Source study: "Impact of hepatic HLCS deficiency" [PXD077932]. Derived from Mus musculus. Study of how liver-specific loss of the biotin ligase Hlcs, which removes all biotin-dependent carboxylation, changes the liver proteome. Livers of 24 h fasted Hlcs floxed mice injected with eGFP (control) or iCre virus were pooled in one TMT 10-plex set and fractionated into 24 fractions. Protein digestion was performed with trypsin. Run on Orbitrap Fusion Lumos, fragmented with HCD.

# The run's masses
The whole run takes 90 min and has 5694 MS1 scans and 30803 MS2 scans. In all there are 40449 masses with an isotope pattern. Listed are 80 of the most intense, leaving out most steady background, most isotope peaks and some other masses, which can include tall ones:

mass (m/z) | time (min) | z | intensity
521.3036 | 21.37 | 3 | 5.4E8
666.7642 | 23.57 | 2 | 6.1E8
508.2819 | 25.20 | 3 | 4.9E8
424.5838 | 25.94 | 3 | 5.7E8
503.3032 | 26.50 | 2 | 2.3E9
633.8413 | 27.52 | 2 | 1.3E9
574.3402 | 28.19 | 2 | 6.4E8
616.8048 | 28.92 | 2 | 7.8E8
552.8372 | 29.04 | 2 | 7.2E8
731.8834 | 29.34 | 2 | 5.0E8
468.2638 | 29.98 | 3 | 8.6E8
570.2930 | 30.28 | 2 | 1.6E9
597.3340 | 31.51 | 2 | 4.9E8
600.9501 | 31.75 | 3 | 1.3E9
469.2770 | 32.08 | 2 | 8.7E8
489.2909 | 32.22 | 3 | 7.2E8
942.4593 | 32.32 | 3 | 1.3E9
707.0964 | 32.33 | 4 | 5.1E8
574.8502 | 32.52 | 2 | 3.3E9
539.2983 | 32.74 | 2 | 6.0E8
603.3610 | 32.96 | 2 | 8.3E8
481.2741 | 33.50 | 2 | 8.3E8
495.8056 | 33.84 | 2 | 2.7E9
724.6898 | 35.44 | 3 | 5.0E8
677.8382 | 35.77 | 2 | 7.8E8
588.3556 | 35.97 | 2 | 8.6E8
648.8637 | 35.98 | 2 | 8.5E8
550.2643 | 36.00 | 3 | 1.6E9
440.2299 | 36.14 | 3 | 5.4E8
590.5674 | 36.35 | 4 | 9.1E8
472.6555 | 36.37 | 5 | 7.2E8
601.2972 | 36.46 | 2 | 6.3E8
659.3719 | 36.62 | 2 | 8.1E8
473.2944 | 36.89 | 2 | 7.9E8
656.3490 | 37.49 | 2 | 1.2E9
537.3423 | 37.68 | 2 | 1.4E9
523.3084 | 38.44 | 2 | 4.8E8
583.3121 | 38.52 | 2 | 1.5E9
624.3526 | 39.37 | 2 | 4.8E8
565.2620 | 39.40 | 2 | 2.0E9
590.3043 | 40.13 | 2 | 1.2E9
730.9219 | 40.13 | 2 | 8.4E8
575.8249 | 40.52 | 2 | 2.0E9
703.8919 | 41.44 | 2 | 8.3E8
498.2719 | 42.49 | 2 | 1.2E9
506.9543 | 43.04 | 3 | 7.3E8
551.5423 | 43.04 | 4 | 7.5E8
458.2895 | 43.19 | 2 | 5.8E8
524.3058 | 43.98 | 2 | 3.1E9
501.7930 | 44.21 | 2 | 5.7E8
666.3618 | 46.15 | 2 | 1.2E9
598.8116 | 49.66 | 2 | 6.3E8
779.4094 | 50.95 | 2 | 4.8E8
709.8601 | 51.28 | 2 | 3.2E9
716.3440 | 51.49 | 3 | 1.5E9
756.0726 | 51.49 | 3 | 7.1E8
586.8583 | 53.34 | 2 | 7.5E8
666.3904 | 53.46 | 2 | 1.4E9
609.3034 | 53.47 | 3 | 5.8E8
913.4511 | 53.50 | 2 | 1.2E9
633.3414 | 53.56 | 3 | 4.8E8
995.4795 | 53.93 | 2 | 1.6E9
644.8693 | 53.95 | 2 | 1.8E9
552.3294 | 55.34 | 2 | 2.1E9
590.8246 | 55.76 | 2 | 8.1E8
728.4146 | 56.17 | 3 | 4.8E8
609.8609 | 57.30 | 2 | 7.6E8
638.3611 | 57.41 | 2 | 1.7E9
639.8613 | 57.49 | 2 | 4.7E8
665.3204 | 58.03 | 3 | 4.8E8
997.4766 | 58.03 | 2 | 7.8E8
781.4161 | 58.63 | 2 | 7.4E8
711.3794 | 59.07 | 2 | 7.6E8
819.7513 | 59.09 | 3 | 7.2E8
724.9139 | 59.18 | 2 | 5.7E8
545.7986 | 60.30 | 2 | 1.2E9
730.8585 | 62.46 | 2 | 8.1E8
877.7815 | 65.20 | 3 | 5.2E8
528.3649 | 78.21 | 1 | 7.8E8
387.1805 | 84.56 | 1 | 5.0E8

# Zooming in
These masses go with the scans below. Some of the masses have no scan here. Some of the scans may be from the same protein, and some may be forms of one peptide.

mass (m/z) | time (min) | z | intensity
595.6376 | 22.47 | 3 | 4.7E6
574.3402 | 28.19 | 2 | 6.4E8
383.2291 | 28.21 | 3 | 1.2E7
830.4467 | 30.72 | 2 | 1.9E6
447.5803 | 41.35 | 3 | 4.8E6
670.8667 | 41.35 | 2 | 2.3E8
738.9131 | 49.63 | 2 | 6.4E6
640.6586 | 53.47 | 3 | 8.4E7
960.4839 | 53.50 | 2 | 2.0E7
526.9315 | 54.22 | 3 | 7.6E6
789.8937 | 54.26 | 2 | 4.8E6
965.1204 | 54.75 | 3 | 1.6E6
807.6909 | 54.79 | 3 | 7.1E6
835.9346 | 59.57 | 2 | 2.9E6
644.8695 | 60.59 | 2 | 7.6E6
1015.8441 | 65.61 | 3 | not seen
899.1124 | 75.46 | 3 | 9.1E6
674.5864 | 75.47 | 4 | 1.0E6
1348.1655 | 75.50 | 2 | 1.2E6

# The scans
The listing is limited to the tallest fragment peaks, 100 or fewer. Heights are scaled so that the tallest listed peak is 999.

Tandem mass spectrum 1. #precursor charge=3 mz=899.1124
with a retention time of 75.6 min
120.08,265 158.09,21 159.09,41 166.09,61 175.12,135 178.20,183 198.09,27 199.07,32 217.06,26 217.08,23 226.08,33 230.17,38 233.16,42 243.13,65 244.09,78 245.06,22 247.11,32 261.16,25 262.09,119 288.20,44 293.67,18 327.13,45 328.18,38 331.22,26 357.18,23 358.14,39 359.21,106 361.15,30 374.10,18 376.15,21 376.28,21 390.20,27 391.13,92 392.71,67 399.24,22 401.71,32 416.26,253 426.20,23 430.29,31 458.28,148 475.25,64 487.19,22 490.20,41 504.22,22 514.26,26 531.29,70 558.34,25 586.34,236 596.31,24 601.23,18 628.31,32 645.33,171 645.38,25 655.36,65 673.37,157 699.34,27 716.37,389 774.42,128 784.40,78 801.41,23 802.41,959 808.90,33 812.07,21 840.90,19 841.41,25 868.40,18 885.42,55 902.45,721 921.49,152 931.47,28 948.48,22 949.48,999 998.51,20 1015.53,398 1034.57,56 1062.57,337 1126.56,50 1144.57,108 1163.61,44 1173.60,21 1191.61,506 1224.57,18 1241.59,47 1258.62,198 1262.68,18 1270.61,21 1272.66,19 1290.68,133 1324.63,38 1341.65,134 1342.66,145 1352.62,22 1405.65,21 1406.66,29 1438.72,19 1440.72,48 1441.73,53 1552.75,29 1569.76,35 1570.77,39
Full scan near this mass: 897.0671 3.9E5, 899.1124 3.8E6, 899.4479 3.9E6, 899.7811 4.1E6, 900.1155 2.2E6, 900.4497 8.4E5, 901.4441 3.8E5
Labelled peaks: y1 +R (175.12); y2 +I (288.20); y3 +Q (416.26); y4 +D (531.29); y5 +N (645.33); y6 +A (716.37); y7 +W (902.45); y8 +I (1015.53); y9 +E (1144.57); y10 +N (1258.62); y11 +M(+15.99) (1405.65); b1 +(+229.16)-E (359.21); b2 +V (458.28); b3 +Q (586.34); b4 +S (673.37); b5 +E (802.41); b6 +F (949.48); b7 +I (1062.57); b8 +E (1191.61); b9 +V (1290.68); y1-NH3 (158.09); y3-NH3 (399.24); y4-NH3 (514.26); y5-NH3 (628.31); y6-NH3 (699.34); y7-NH3 (885.42); y8-NH3 (998.51); y9-H2O (1126.56); y10-NH3 (1241.59); y11-CH4SO (1341.65); y12-CH4SO (1440.72); y13-CH4SO (1569.76); b4-H2O (655.36); b5-H2O (784.40); b6-H2O (931.47); b8-H2O (1173.60); b9-H2O (1272.66); a1 (331.22); a2 (430.29); a3 (558.34); a4 (645.38); a5 (774.42); a6 (921.49); a7 (1034.57); a8 (1163.61); a9 (1262.68); int(SE-H2O) (199.07); int(SE) (217.08); int(NE-H2O) (226.08); int(FI-CO) (233.16); int(IE) (243.13); int(NE) (244.09); int(VM(+15.99)) (247.11); int(FI) (261.16); int(M(+15.99)N) (262.09); int(NEI) (357.18); int(EVM(+15.99)-H2O) (358.14); int(VM(+15.99)N) (361.15); int(EVM(+15.99)) (376.15); int(EFI) (390.20); int(M(+15.99)NE) (391.13); int(WAND) (487.19); int(EVM(+15.99)N) (490.20); immonium F (120.08); immonium W (159.09); tag ion (230.17); y11-CH4SO iso1 (1342.66); y11 iso1 (1406.66); y12-CH4SO iso1 (1441.73); y13-CH4SO iso1 (1570.77)
Match: (+229.16)-EVQSEFIEVM(+15.99)NEIWANDQIR
P(correct): 0.99

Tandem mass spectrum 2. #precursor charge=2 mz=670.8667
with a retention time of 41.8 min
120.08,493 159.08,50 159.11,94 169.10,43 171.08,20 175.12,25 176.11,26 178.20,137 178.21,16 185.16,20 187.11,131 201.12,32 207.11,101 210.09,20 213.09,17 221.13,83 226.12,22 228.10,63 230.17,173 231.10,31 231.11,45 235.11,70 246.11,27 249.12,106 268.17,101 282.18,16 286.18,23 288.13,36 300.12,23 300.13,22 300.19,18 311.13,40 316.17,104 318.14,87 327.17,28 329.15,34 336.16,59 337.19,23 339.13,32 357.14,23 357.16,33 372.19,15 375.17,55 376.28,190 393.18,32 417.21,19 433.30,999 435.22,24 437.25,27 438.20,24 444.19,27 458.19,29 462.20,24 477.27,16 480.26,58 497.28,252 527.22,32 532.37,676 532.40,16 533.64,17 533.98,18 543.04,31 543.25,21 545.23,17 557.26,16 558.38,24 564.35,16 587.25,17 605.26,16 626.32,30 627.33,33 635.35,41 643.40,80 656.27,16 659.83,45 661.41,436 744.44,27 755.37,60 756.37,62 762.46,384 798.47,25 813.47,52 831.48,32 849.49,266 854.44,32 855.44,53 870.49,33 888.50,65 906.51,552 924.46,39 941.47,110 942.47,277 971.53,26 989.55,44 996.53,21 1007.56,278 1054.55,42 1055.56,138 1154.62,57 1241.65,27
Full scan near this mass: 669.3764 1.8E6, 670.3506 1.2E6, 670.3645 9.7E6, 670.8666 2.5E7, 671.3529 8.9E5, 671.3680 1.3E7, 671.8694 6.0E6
Labelled peaks: y1 +K(+229.16) (376.28); y2 +G (433.30); y3 +V (532.37); y4 +E (661.41); y5 +T (762.46); y6 +S (849.49); y7 +G (906.51); y8 +T (1007.56); y9 +F (1154.62); y10 +S (1241.65); b2 +VS (187.11); b4 +FT (435.22); y4-H2O (643.40); y5-H2O (744.44); y6-H2O (831.48); y7-H2O (888.50); y8-H2O (989.55); b2-H2O (169.10); b3-H2O (316.17); b4-H2O (417.21); a2 (159.11); int(TG) (159.08); int(SF-CO) (207.11); int(TE-H2O) (213.09); int(FT-CO) (221.13); int(TGS-H2O) (228.10); int(TE) (231.10); int(FT-H2O) (231.11); int(SF) (235.11); int(TGS) (246.11); int(FT) (249.12); int(SFT-H2O) (318.14); int(SFT) (336.16); int(SFTG) (393.18); immonium F (120.08); tag ion (230.17)
Match: VSFTGSTEVGK(+229.16)
P(correct): 0.99

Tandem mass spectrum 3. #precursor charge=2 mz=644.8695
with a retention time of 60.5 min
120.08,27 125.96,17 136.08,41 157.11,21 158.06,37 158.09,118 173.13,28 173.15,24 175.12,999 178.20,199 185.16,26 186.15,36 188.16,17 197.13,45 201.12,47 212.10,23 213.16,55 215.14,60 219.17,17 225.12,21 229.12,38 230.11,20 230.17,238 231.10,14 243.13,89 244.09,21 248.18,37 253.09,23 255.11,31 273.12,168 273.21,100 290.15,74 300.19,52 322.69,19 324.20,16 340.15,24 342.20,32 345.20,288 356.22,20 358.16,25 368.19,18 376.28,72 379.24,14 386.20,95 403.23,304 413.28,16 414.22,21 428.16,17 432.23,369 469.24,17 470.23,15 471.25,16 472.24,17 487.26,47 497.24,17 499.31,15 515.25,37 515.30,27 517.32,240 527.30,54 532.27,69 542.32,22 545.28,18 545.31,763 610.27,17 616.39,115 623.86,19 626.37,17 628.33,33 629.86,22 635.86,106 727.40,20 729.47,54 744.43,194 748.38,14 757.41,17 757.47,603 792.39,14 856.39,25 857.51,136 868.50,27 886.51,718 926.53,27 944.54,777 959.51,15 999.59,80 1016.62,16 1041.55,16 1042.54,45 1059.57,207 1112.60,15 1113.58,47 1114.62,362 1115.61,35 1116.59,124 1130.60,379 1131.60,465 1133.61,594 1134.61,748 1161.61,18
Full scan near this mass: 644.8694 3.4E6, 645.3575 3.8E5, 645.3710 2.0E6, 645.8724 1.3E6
Labelled peaks: y1 +R (175.12); y2 +D (290.15); y3 +L (403.23); y4 +E (532.27); y6 +VL (744.43); y7 +I (857.51); y8 +S (944.54); b1 +(+229.16)-D (345.20); b2 +S (432.23); b3 +I (545.31); b5 +VL (757.47); b6 +E (886.51); b7 +L (999.59); b8 +D (1114.62); y1-H2O (157.11); y1-NH3 (158.09); y2-NH3 (273.12); y3-NH3 (386.20); y4-NH3 (515.25); y5-NH3 (628.33); y6-NH3 (727.40); y8-H2O (926.53); b2-H2O (414.22); b3-H2O (527.30); b4-H2O (626.37); b6-H2O (868.50); a3 (517.32); a5 (729.47); precursor-H2O(2+) (635.86); int(SI-CO) (173.13); int(IV-CO) (185.16); int(SI) (201.12); int(IV) (213.16); int(LE-CO) (215.14); int(LE-H2O) (225.12); int(LD) (229.12); int(LE) (243.13); int(SIV) (300.19); int(ELD-H2O) (340.15); int(VLE) (342.20); int(LEL) (356.22); int(ELD) (358.16); int(SIVL) (413.28); int(LELD) (471.25); tag ion (230.17)
Match: (+229.16)-DSIVLELDR
P(correct): 0.99

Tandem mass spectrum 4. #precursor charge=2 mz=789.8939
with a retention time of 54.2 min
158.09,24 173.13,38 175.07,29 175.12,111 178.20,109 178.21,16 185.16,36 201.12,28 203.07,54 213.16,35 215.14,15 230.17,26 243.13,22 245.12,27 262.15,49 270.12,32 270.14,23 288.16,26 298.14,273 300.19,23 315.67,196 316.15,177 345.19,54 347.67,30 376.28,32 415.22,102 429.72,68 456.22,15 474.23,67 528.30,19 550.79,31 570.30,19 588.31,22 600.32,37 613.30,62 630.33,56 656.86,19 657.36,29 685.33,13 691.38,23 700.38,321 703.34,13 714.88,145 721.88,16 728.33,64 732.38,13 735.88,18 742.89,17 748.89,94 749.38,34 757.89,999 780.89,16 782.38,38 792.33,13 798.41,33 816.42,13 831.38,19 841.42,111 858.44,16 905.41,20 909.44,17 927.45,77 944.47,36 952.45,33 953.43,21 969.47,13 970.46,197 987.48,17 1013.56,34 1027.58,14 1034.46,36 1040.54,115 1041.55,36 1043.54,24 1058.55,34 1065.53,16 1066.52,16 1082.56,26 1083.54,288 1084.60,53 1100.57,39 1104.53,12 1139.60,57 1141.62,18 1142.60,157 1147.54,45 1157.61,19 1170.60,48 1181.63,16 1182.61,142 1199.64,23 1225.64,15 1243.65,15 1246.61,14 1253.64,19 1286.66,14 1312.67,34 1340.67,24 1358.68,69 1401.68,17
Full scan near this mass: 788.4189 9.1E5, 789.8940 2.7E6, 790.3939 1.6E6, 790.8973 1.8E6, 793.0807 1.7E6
Labelled peaks: y1 +R (175.12); y2 +S (262.15); y12(2+) (732.38); b2 +DS (203.07); b3 +I (316.15); b4 +V (415.22); b5 +L (528.30); b9 (1041.55); b10 +E (1170.60); y1-NH3 (158.09); y2-NH3 (245.12); y3-CH4SO (345.19); y4-CH4SO (474.23); y5-CH4SO (630.33); y6-NH3 (792.33); y7-CH4SO (858.44); y7-NH3 (905.41); y8-CH4SO (987.48); y8-NH3 (1034.46); y9-CH4SO (1100.57); y9-NH3 (1147.54); y10-CH4SO (1199.64); y10-NH3 (1246.61); y12-CH4SO(2+) (700.38); b3-H2O (298.14); b11-CH4SO (1253.64); b12-CH4SO (1340.67); a2 (175.07); a3 (288.16); a9 (1013.56); a10 (1142.60); precursor-CH4SO(2+) (757.89); precursor-H2O(2+) (780.89)
Match: DSIVLELDREM(+15.99)SR
P(correct): 0.99

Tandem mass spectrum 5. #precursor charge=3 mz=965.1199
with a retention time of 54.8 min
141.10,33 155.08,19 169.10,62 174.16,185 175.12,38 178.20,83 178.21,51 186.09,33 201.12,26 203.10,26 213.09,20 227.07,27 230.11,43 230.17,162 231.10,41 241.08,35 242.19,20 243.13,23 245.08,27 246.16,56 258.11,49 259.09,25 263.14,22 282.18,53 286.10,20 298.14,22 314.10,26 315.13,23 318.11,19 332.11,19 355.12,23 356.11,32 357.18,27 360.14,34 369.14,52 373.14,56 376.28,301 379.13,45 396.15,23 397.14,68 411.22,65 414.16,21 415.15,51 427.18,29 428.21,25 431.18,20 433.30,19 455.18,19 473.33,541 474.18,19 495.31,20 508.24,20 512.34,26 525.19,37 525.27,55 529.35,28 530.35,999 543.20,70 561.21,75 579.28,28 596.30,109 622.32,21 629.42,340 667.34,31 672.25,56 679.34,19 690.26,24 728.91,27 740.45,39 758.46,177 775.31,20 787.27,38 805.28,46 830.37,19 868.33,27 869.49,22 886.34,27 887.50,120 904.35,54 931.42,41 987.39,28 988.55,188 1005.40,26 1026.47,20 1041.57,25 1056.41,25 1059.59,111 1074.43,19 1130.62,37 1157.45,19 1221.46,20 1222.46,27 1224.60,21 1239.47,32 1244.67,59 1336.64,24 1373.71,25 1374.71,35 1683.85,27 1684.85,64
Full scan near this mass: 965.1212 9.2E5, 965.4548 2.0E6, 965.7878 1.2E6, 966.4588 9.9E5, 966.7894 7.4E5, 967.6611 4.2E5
Labelled peaks: y1 +K(+229.16) (376.28); y2 +P (473.33); y3 +G (530.35); y4 +V (629.42); y5 +E (758.46); y6 +E (887.50); y7 +T (988.55); y8 +A (1059.59); y9 +A (1130.62); y10 +N (1244.67); y11 +E (1373.71); b2 +ED (245.08); b3 +S (332.11); b5 +TQ (561.21); b6 +E (690.26); b7 +D (805.28); b8 +V (904.35); b9 +T (1005.40); b11 +SM(+15.99) (1239.47); y3-H2O (512.34); y5-H2O (740.45); y6-H2O (869.49); y8-H2O (1041.57); b2-H2O (227.07); b3-H2O (314.10); b4-H2O (415.15); b5-H2O (543.20); b6-H2O (672.25); b7-H2O (787.27); b8-H2O (886.34); b9-H2O (987.39); b10-H2O (1074.43); b11-H2O (1221.46); int(PA-CO) (141.10); int(GP) (155.08); int(PA) (169.10); int(NA) (186.09); int(VT) (201.12); int(TE-CO) (203.10); int(TE-H2O) (213.09); int(TQ) (230.11); int(TE) (231.10); int(EE-H2O) (241.08); int(LE) (243.13); int(QE) (258.11); int(EE) (259.09); int(PAL) (282.18); int(ENA) (315.13); int(QED-H2O) (355.12); int(LEN) (357.18); int(TEE) (360.14); int(QED) (373.14); int(PALE) (411.22); int(ALEN) (428.21); int(ATEE) (431.18); int(TQED) (474.18); int(PALEN) (525.27); int(PALENA) (596.30); tag ion (230.17); b11-H2O iso1 (1222.46); y11 iso1 (1374.71)
Match: EDSTQEDVTSM(+15.99)PALENAATEEVGPK(+229.16)
P(correct): 0.99

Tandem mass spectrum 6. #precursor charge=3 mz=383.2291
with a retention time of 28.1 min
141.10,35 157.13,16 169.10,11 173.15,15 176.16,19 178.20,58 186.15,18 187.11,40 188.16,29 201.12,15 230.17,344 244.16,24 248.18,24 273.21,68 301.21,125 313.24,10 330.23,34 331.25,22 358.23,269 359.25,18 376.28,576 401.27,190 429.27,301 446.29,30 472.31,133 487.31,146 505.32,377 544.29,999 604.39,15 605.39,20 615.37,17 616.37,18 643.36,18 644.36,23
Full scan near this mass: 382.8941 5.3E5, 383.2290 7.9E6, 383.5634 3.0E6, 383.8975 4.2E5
Labelled peaks: y1 +K(+229.16) (376.28); y2 +E (505.32); y3 +V (604.39); b1 +(+229.16)-A (301.21); b2 +G (358.23); b3 +A (429.27); b4 +D (544.29); b5 +V (643.36); y1-NH3 (359.25); y2-H2O (487.31); y2-H2O(2+) (244.16); a1 (273.21); a2 (330.23); a3 (401.27); a5 (615.37); tag ion (230.17)
Match: (+229.16)-AGADVEK(+229.16)
P(correct): 0.99

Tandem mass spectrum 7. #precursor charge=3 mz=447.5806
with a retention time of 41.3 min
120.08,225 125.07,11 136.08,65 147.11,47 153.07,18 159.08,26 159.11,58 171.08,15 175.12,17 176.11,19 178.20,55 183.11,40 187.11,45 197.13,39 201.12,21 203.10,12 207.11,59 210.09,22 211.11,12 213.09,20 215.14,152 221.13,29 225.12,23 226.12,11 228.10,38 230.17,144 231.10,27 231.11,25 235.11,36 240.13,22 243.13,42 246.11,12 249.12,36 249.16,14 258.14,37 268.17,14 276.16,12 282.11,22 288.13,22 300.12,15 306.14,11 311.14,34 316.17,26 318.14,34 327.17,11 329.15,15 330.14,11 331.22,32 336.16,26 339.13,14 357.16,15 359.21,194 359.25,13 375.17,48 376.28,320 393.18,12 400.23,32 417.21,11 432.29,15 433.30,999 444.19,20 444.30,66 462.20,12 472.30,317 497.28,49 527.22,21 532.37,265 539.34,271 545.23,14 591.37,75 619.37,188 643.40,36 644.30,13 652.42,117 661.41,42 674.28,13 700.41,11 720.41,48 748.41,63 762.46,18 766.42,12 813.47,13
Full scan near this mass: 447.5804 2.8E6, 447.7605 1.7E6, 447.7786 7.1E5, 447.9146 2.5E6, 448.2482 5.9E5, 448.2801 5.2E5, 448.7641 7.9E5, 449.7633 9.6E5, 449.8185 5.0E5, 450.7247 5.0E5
The same neutral mass as scan 2, at another charge and at about the same time. The peaks in common include that scan's b2, y1, y2, y3, y4 and y5.
Labelled peaks: y1 +K(+229.16) (376.28); y2 +G (433.30); y3 +V (532.37); y4 +E (661.41); y5 +T (762.46); b2 +VS (187.11); y1-NH3 (359.25); y4-H2O (643.40); b3-H2O (316.17); b4-H2O (417.21); a2 (159.11); int(TG) (159.08); int(TE-CO) (203.10); int(SF-CO) (207.11); int(TE-H2O) (213.09); int(FT-CO) (221.13); int(TGS-H2O) (228.10); int(TE) (231.10); int(FT-H2O) (231.11); int(SF) (235.11); int(TGS) (246.11); int(FT) (249.12); int(FTG-H2O) (288.13); int(FTG) (306.14); int(SFT-H2O) (318.14); int(SFT) (336.16); int(SFTG) (393.18); immonium F (120.08); tag ion (230.17)
Match: VSFTGSTEVGK(+229.16)
P(correct): 0.99

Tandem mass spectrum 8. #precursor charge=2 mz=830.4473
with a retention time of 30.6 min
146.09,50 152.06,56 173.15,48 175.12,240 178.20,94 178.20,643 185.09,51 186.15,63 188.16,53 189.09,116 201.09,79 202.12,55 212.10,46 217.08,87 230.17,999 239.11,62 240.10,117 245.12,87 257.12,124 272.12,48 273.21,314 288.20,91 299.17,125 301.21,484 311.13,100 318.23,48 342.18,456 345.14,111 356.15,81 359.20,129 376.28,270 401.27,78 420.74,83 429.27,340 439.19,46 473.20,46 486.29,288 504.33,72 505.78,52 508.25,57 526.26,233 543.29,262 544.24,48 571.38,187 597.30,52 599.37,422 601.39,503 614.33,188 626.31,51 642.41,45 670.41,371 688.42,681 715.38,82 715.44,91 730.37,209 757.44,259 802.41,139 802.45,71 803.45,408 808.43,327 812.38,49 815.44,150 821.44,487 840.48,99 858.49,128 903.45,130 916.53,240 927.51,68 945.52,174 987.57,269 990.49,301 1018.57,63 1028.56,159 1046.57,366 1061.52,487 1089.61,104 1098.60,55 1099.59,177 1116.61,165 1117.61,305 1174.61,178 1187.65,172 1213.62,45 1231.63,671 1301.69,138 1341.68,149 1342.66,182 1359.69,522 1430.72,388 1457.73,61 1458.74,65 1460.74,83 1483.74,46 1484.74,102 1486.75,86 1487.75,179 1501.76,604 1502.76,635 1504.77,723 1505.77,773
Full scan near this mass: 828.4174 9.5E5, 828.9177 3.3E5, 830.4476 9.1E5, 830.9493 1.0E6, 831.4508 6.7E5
Labelled peaks: y1 +R (175.12); y3 +PS (359.20); y5 +PS (543.29); y6 +A (614.33); y7 +T (715.38); y8 +S (802.41); y9 +T (903.45); y10 +S (990.49); y11 +A (1061.52); y12 +L (1174.61); y13 +G (1231.63); y14 +Q (1359.69); b1 +(+229.16)-A (301.21); b2 +Q (429.27); b3 +G (486.29); b4 +L (599.37); b5 +A (670.41); b6 +S (757.44); b7 +T (858.49); b8 +S (945.52); b9 +T (1046.57); b10 +A (1117.61); b12 +PS (1301.69); y2-NH3 (245.12); y3-NH3 (342.18); y5-NH3 (526.26); y6-NH3 (597.30); y13-H2O (1213.62); y14-H2O (1341.68); y14-NH3 (1342.66); b7-H2O (840.48); b8-H2O (927.51); b9-H2O (1028.56); b10-H2O (1099.59); a1 (273.21); a2 (401.27); a4 (571.38); a5 (642.41); a9 (1018.57); a10 (1089.61); precursor-H2O(2+) (821.44); int(PS) (185.09); int(ST) (189.09); int(SPS) (272.12); int(QGL) (299.17); tag ion (230.17)
Match: (+229.16)-AQGLASTSTAPSPSR
P(correct): 0.99

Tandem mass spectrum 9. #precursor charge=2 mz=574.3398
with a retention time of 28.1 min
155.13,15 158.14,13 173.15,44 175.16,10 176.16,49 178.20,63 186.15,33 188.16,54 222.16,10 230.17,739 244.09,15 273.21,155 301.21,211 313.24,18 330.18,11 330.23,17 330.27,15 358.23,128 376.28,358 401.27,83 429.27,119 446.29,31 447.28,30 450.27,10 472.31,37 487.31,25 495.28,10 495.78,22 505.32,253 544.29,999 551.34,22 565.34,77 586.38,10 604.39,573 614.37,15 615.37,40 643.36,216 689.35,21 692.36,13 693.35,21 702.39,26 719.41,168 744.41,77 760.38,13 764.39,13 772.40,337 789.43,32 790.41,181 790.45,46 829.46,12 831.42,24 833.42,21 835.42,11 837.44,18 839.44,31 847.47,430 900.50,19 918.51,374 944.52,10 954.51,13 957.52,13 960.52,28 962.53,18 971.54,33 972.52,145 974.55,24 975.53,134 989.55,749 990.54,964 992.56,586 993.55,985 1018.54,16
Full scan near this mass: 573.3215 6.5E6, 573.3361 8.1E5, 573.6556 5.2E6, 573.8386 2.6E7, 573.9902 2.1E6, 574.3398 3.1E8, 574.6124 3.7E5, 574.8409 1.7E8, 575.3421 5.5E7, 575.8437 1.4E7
The same neutral mass as scan 6, at another charge and at about the same time. Recurring here: that scan's b1, b2, b3, b4, b5, y1, y2 and y3.
Labelled peaks: y1 +K(+229.16) (376.28); y2 +E (505.32); y3 +V (604.39); y4 +D (719.41); y5 +A (790.45); y6 +G (847.47); b1 +(+229.16)-A (301.21); b2 +G (358.23); b3 +A (429.27); b4 +D (544.29); b5 +V (643.36); b6 +E (772.40); y2-H2O (487.31); y3-H2O (586.38); y4-NH3 (702.39); y6-H2O (829.46); a1 (273.21); a2 (330.23); a3 (401.27); a5 (615.37); a6 (744.41); precursor-H2O(2+) (565.34); int(GAD) (244.09); tag ion (230.17)
Match: (+229.16)-AGADVEK(+229.16)
P(correct): 0.99

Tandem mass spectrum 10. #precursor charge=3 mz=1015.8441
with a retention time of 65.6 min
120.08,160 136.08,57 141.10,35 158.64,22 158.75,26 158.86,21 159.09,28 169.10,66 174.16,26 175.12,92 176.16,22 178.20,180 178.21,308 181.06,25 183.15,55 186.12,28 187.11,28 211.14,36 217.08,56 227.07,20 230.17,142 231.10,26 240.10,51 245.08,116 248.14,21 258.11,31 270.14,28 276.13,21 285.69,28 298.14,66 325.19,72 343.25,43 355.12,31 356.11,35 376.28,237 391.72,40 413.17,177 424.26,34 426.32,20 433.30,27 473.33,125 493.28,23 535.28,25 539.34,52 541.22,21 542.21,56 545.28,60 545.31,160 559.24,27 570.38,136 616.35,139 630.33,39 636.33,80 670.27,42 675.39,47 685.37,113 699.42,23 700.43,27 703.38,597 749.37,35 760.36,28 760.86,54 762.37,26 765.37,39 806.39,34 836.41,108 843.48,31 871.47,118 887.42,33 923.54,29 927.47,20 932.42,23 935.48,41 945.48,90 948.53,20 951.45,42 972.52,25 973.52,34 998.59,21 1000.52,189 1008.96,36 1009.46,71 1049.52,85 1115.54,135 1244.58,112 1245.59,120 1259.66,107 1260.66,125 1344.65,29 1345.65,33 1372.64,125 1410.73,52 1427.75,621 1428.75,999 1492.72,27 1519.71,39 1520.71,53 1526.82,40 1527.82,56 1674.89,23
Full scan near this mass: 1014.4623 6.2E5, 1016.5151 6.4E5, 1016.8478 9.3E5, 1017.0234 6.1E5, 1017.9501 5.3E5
Labelled peaks: y1 +R (175.12); y5 (535.28); y6 +T (636.33); y7 +E (765.37); y8 +A (836.41); y9 +V (935.48); y10 +N (1049.52); y12 +PL (1259.66); y12(2+) (630.33); y14 +PA (1427.75); y15 +V (1526.82); b1 +(+229.16)-L (343.25); b3 +SD (545.31); b4 +A (616.35); b5 +S (703.38); b7 +PA (871.47); b8 +E (1000.52); b9 +D (1115.54); b10 +E (1244.58); b11 +Q (1372.64); b12 +F (1519.71); y14-NH3 (1410.73); b5-H2O (685.37); a5 (675.39); a7 (843.48); a8 (972.52); a11 (1344.65); int(PAE) (298.14); int(PLN) (325.19); int(PAED) (413.17); int(PLNV) (424.26); int(PAPLN) (493.28); int(PAEDE) (542.21); int(PAEDEQ) (670.27); immonium F (120.08); tag ion (230.17); b10 iso1 (1245.59); y12 iso1 (1260.66); a11 iso1 (1345.65); y14 iso1 (1428.75); b12 iso1 (1520.71); y15 iso1 (1527.82)
Match: (+229.16)-LSDASPAEDEQFVPAPLNVAETSSSVR
P(correct): 0.99

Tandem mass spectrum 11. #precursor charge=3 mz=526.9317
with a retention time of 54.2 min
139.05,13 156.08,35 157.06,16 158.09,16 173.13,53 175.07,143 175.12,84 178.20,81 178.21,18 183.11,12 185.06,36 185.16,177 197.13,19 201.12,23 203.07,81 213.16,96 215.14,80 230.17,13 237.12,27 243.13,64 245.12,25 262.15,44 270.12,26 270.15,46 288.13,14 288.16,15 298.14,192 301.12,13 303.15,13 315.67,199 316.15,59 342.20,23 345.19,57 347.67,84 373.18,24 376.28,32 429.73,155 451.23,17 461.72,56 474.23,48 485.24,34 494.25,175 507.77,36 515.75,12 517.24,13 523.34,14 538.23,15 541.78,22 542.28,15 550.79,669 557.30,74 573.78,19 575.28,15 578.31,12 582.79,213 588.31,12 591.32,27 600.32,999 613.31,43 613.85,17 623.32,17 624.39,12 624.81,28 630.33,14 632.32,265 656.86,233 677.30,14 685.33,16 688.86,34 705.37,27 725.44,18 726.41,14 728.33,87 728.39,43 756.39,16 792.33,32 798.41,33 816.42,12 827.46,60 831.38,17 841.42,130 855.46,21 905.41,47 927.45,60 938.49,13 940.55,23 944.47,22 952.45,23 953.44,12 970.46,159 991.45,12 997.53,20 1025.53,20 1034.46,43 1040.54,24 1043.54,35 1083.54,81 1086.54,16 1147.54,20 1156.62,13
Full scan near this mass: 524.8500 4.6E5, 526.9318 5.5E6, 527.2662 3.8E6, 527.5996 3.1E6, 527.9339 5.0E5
The same neutral mass as scan 4, in a different charge state and at about the same time. The peaks in common include that scan's b2, b3, y1 and y2.
Labelled peaks: y1 +R (175.12); y2 +S (262.15); y4 +EM(+15.99) (538.23); y5(2+) +R (347.67); y7(2+) +LD (461.72); y9(2+) +LE (582.79); y10(2+) +V (632.32); y11(2+) +I (688.86); b2 +DS (203.07); b3 +I (316.15); y1-NH3 (158.09); y2-NH3 (245.12); y3-CH4SO (345.19); y4-CH4SO (474.23); y5-CH4SO (630.33); y5-NH3 (677.30); y5-CH4SO(2+) (315.67); y6-NH3 (792.33); y7-NH3 (905.41); y7-CH4SO(2+) (429.73); y8-NH3 (1034.46); y8-H2O(2+) (517.24); y9-NH3 (1147.54); y9-CH4SO(2+) (550.79); y9-H2O(2+) (573.78); y10-CH4SO(2+) (600.32); y10-H2O(2+) (623.32); y11-CH4SO(2+) (656.86); b2-H2O (185.06); b3-H2O (298.14); a2 (175.07); a3 (288.16); int(VLE) (342.20)
Match: DSIVLELDREM(+15.99)SR
P(correct): 0.99

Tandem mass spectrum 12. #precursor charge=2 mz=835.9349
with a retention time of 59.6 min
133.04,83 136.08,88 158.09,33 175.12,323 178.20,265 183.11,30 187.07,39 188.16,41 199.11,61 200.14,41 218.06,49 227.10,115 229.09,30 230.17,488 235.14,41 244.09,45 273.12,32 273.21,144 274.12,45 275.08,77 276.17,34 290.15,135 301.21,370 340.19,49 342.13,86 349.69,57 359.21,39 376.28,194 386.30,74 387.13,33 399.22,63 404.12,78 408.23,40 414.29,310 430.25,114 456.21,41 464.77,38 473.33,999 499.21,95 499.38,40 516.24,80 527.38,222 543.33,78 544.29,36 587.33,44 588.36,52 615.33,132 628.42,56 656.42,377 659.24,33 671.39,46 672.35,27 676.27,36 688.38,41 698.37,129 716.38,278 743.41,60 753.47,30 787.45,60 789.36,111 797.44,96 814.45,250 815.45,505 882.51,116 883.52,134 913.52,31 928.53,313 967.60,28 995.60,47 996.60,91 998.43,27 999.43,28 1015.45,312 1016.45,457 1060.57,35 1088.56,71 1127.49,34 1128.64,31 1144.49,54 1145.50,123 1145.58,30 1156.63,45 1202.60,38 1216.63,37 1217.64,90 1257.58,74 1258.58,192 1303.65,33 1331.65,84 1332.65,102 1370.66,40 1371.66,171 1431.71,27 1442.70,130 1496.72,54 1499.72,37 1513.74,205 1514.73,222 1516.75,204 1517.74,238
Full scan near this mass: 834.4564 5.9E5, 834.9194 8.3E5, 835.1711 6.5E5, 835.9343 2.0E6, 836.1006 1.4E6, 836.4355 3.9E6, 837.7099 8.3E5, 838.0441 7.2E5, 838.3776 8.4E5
Labelled peaks: y1 +R (175.12); y2 +D (290.15); y4 +PE (516.24); y5 +C(+57.02) (676.27); y6 +L (789.36); y8 +PE (1015.45); y9 +E (1144.49); y10 +L (1257.58); y11 +L (1370.66); b1 +(+229.16)-A (301.21); b2 +L (414.29); b3 +L (527.38); b4 +E (656.42); b5 +P (753.47); b6 +E (882.51); b7 +L (995.60); y1-NH3 (158.09); y2-NH3 (273.12); y4-NH3 (499.21); y5-NH3 (659.24); y8-NH3 (998.43); a1 (273.21); a2 (386.30); a3 (499.38); a4 (628.42); a7 (967.60); int(LEP) (340.19); int(PED) (342.13); int(C(+57.02)PE) (387.13); immonium C(cam) (133.04); tag ion (230.17); y8-NH3 iso1 (999.43)
Match: (+229.16)-ALLEPELC(+57.02)PEDR
P(correct): 0.99
Another precursor seems to contribute: (+229.16)-EQGATVLC(+57.02)GGEVYVPEDPK(+229.16)/3 at m/z 836.10, with y1 (376.28); y2 (473.33); b3 (544.29); y3 (588.36); b4 (615.33); b5 (716.38); y5 (814.45); b6 (815.45); y6 (913.52); b7 (928.53); b8 (1088.56); b9 (1145.58); b10 (1202.60); b11 (1331.65)

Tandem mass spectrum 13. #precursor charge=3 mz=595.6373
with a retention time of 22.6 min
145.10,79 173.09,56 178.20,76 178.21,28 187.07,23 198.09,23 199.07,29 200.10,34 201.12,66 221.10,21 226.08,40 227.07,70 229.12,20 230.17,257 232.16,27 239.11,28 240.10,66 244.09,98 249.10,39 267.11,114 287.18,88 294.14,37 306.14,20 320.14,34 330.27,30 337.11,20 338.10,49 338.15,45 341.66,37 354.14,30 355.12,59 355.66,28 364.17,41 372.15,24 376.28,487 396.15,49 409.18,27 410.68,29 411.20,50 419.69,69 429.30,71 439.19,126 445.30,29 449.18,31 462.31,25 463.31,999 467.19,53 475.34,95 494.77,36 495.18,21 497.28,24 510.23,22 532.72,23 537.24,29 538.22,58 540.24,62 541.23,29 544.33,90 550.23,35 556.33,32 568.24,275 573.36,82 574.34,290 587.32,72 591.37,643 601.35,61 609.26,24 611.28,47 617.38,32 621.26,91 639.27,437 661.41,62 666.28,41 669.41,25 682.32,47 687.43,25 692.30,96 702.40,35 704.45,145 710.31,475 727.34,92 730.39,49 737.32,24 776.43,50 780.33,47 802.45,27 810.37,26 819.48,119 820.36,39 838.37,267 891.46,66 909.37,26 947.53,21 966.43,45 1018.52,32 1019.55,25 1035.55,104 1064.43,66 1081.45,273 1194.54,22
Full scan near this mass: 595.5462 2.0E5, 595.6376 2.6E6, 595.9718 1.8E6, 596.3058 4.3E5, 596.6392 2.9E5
Labelled peaks: y1 +K(+229.16) (376.28); y2 +S (463.31); y2(2+) (232.16); y3 +Q (591.37); y4 +L (704.45); y5 +D (819.48); y6 +Q (947.53); b2 +TA (173.09); b4 +EH (439.19); b5 +E (568.24); b6 +A (639.27); b6(2+) (320.14); b7 +A (710.31); b7(2+) (355.66); b8 +Q (838.37); b8(2+) (419.69); b9 +Q (966.43); b10 +D (1081.45); b10(2+) (541.23); b11 +L (1194.54); y2-H2O (445.30); y3-H2O (573.36); y3-NH3 (574.34); y3-H2O(2+) (287.18); y4-NH3 (687.43); y5-NH3 (802.45); b5-H2O (550.23); b6-H2O (621.26); b7-H2O (692.30); b8-H2O (820.36); b8-H2O(2+) (410.68); b10-NH3 (1064.43); b10-NH3(2+) (532.72); a2 (145.10); a4 (411.20); a5 (540.24); a6 (611.28); a7 (682.32); a8 (810.37); int(AQ) (200.10); int(DL-CO) (201.12); int(DL) (229.12); int(EH-CO) (239.11); int(QD) (244.09); int(EH-H2O) (249.10); int(EH) (267.11); int(AEH) (338.15); int(QQD) (372.15); int(EHE) (396.15); int(HEAA) (409.18); int(AEHE) (467.19); tag ion (230.17)
Match: TAEHEAAQQDLQSK(+229.16)
P(correct): 0.99

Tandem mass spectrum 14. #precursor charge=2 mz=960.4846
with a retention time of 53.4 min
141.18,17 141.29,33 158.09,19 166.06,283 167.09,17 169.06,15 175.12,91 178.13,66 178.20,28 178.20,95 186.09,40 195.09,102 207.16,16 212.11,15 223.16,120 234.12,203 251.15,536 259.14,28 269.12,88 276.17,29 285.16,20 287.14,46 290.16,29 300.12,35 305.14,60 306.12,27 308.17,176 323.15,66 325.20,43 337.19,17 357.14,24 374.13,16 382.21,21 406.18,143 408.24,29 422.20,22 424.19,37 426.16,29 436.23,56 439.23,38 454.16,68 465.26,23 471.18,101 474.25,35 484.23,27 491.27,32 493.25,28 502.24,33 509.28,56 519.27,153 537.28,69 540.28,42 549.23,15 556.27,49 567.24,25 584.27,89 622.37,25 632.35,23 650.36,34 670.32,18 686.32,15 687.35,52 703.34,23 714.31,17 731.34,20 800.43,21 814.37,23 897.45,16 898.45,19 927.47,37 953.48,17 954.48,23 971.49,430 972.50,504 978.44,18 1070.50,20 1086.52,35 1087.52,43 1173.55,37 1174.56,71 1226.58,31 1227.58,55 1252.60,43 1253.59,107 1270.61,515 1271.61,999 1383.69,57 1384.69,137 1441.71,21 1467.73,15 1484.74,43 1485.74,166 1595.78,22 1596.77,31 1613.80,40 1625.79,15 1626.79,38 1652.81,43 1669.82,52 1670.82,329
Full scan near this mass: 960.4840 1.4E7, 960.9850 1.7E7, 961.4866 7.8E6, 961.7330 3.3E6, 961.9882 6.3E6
Labelled peaks: y1 +R (175.12); y2 +T (276.17); y3 +Y (439.23); y4 +T (540.28); y5 +F (687.35); y6 +I (800.43); y8 +GN (971.49); y9 +D (1086.52); y10 +S (1173.55); y11 +P (1270.61); y12 +I (1383.69); y13 +T (1484.74); y15 +GQ (1669.82); b2 +IH (251.15); b3 +G (308.17); b4 +Q (436.23); b5 +T (537.28); b6 +I (650.36); y1-NH3 (158.09); y2-NH3 (259.14); y3-NH3 (422.20); y5-NH3 (670.32); y7-NH3 (897.45); y8-H2O (953.48); y11-H2O (1252.60); y14-NH3 (1595.78); y15-NH3 (1652.81); b3-H2O (290.16); b5-H2O (519.27); b6-H2O (632.35); b15-H2O (1626.79); a2 (223.16); a4 (408.24); a5 (509.28); a6 (622.37); int(GQT-H2O) (269.12); int(GNI) (285.16); int(GQT) (287.14); int(PSD) (300.12); int(HGQ) (323.15); int(PSDG) (357.14); int(SDGN) (374.13); int(HGQT) (424.19); int(PSDGN) (471.18); int(PSDGNI) (584.27); y8 iso1 (972.50); y9 iso1 (1087.52); y14-NH3 iso1 (1596.77)
Match: IHGQTIPSDGNIFTYTR
P(correct): 0.99

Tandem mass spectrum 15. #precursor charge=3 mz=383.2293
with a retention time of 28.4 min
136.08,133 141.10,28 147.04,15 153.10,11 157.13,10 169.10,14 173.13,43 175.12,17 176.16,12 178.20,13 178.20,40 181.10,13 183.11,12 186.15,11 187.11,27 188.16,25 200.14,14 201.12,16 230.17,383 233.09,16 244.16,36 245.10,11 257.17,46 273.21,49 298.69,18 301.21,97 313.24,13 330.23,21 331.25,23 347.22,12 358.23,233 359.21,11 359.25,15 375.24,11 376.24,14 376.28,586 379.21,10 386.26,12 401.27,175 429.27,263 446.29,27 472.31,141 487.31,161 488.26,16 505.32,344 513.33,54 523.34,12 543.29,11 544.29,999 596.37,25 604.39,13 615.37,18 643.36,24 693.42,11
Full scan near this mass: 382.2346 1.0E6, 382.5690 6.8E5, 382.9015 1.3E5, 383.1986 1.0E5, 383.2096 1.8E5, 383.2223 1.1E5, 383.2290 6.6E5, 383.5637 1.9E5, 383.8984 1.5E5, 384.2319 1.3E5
Same precursor as scan 6 and at about the same time. Shared peaks include scan 6's b1, b2, b3, b4, b5, y1, y2 and y3.
Labelled peaks: y1 +K(+229.16) (376.28); y2 +E (505.32); y3 +V (604.39); b1 +(+229.16)-A (301.21); b2 +G (358.23); b3 +A (429.27); b4 +D (544.29); b5 +V (643.36); y1-NH3 (359.25); y2-H2O (487.31); y2-H2O(2+) (244.16); a1 (273.21); a2 (330.23); a3 (401.27); a5 (615.37); tag ion (230.17)
Match: (+229.16)-AGADVEK(+229.16)
P(correct): 0.99

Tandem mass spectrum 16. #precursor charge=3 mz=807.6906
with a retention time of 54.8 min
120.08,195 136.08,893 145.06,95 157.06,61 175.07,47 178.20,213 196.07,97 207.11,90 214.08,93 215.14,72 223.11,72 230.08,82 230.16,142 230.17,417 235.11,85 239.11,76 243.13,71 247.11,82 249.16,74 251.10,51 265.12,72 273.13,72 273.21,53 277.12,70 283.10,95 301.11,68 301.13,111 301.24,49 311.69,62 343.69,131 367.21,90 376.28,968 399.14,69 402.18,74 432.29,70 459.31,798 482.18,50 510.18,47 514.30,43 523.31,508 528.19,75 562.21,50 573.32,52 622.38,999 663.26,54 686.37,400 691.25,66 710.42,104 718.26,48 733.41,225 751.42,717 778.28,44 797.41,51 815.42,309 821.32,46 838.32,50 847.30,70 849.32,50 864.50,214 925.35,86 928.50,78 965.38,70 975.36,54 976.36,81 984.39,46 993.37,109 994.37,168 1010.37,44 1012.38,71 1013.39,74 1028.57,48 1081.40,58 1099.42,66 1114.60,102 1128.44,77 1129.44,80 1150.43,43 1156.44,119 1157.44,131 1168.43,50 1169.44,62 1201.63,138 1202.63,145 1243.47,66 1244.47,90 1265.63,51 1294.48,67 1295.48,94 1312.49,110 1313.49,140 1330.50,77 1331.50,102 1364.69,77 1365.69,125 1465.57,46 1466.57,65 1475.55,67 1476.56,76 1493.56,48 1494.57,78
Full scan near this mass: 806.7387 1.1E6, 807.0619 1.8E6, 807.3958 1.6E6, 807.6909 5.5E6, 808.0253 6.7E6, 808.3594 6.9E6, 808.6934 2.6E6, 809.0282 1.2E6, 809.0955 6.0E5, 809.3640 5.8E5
Labelled peaks: y1 +K(+229.16) (376.28); y2 +M(+15.99) (523.31); y3 +Y (686.37); y3(2+) (343.69); y4 +E (815.42); y5 +L (928.50); y8 +SSY (1265.63); b2 +GS (145.06); b9 (993.37); b10 +Y (1156.44); b11 +S (1243.47); b12 +S (1330.50); b13 +Y (1493.56); y2-CH4SO (459.31); y3-CH4SO (622.38); y3-CH4SO(2+) (311.69); y4-CH4SO (751.42); y4-H2O (797.41); y5-CH4SO (864.50); y7-CH4SO (1114.60); y8-CH4SO (1201.63); y9-CH4SO (1364.69); b3-H2O (214.08); b4-H2O (301.11); b9-H2O (975.36); b12-H2O (1312.49); b13-H2O (1475.55); a9 (965.38); a10 (1128.44); a13 (1465.57); int(C(+57.02)TH) (399.14); int(THY) (402.18); int(EC(+57.02)TH) (528.19); int(C(+57.02)THY) (562.21); immonium F (120.08); immonium Y (136.08); tag ion (230.17); a10 iso1 (1129.44); b10 iso1 (1157.44); y8-CH4SO iso1 (1202.63); b11 iso1 (1244.47); b12-H2O iso1 (1313.49); b12 iso1 (1331.50); y9-CH4SO iso1 (1365.69); a13 iso1 (1466.57); b13-H2O iso1 (1476.56); b13 iso1 (1494.57)
Match: GSSSFEC(+57.02)THYSSYLEYM(+15.99)K(+229.16)
P(correct): 0.99

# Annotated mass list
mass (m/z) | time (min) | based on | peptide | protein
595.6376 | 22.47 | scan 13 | TAEHEAAQQDLQSK(+229.16) | Ktn1
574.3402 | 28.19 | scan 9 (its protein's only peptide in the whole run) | (+229.16)-AGADVEK(+229.16) | Uroc1 (rests on one peptide)
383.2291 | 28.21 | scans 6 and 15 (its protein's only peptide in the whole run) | (+229.16)-AGADVEK(+229.16) | Uroc1 (rests on one peptide)
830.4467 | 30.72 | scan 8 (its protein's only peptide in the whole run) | (+229.16)-AQGLASTSTAPSPSR | Zfand2b (rests on one peptide)
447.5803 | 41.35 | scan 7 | VSFTGSTEVGK(+229.16) | Aldh1a7
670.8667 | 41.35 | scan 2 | VSFTGSTEVGK(+229.16) | Aldh1a7
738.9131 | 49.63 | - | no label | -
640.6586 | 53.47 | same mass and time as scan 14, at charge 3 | IHGQTIPSDGNIFTYTR | Aldh1a7
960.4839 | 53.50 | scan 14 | IHGQTIPSDGNIFTYTR | Aldh1a7
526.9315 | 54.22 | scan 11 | DSIVLELDREM(+15.99)SR | Cope
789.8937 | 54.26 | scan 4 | DSIVLELDREM(+15.99)SR | Cope
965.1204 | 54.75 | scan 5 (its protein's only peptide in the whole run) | EDSTQEDVTSM(+15.99)PALENAATEEVGPK(+229.16) | Trappc12 (rests on one peptide)
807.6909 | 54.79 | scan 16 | GSSSFEC(+57.02)THYSSYLEYM(+15.99)K(+229.16) | Comt
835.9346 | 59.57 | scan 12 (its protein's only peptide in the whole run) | (+229.16)-ALLEPELC(+57.02)PEDR | Eef1akmt4 (or a close relative) (rests on one peptide)
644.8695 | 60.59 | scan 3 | (+229.16)-DSIVLELDR | Cope
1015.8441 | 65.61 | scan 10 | (+229.16)-LSDASPAEDEQFVPAPLNVAETSSSVR | Ktn1
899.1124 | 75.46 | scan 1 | (+229.16)-EVQSEFIEVM(+15.99)NEIWANDQIR | Hadha
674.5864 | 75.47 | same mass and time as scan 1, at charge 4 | (+229.16)-EVQSEFIEVM(+15.99)NEIWANDQIR | Hadha
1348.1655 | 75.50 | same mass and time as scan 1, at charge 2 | (+229.16)-EVQSEFIEVM(+15.99)NEIWANDQIR | Hadha

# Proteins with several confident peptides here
- Scans 2, 7 and 14: 2 peptides of Aldehyde dehydrogenase, cytosolic 1 (Aldh1a7, O35945). These scans cover residues 140-156 and 242-252 of its 501 residues.
- Scans 3, 4 and 11: 2 peptides of Coatomer subunit epsilon (Cope, O89079). These scans cover residues 98-110 of its 308 residues.
- Scans 10 and 13: 2 peptides of Kinectin 1 (Ktn1, F8VQC7). These scans cover residues 86-112 and 511-524 of its 1327 residues.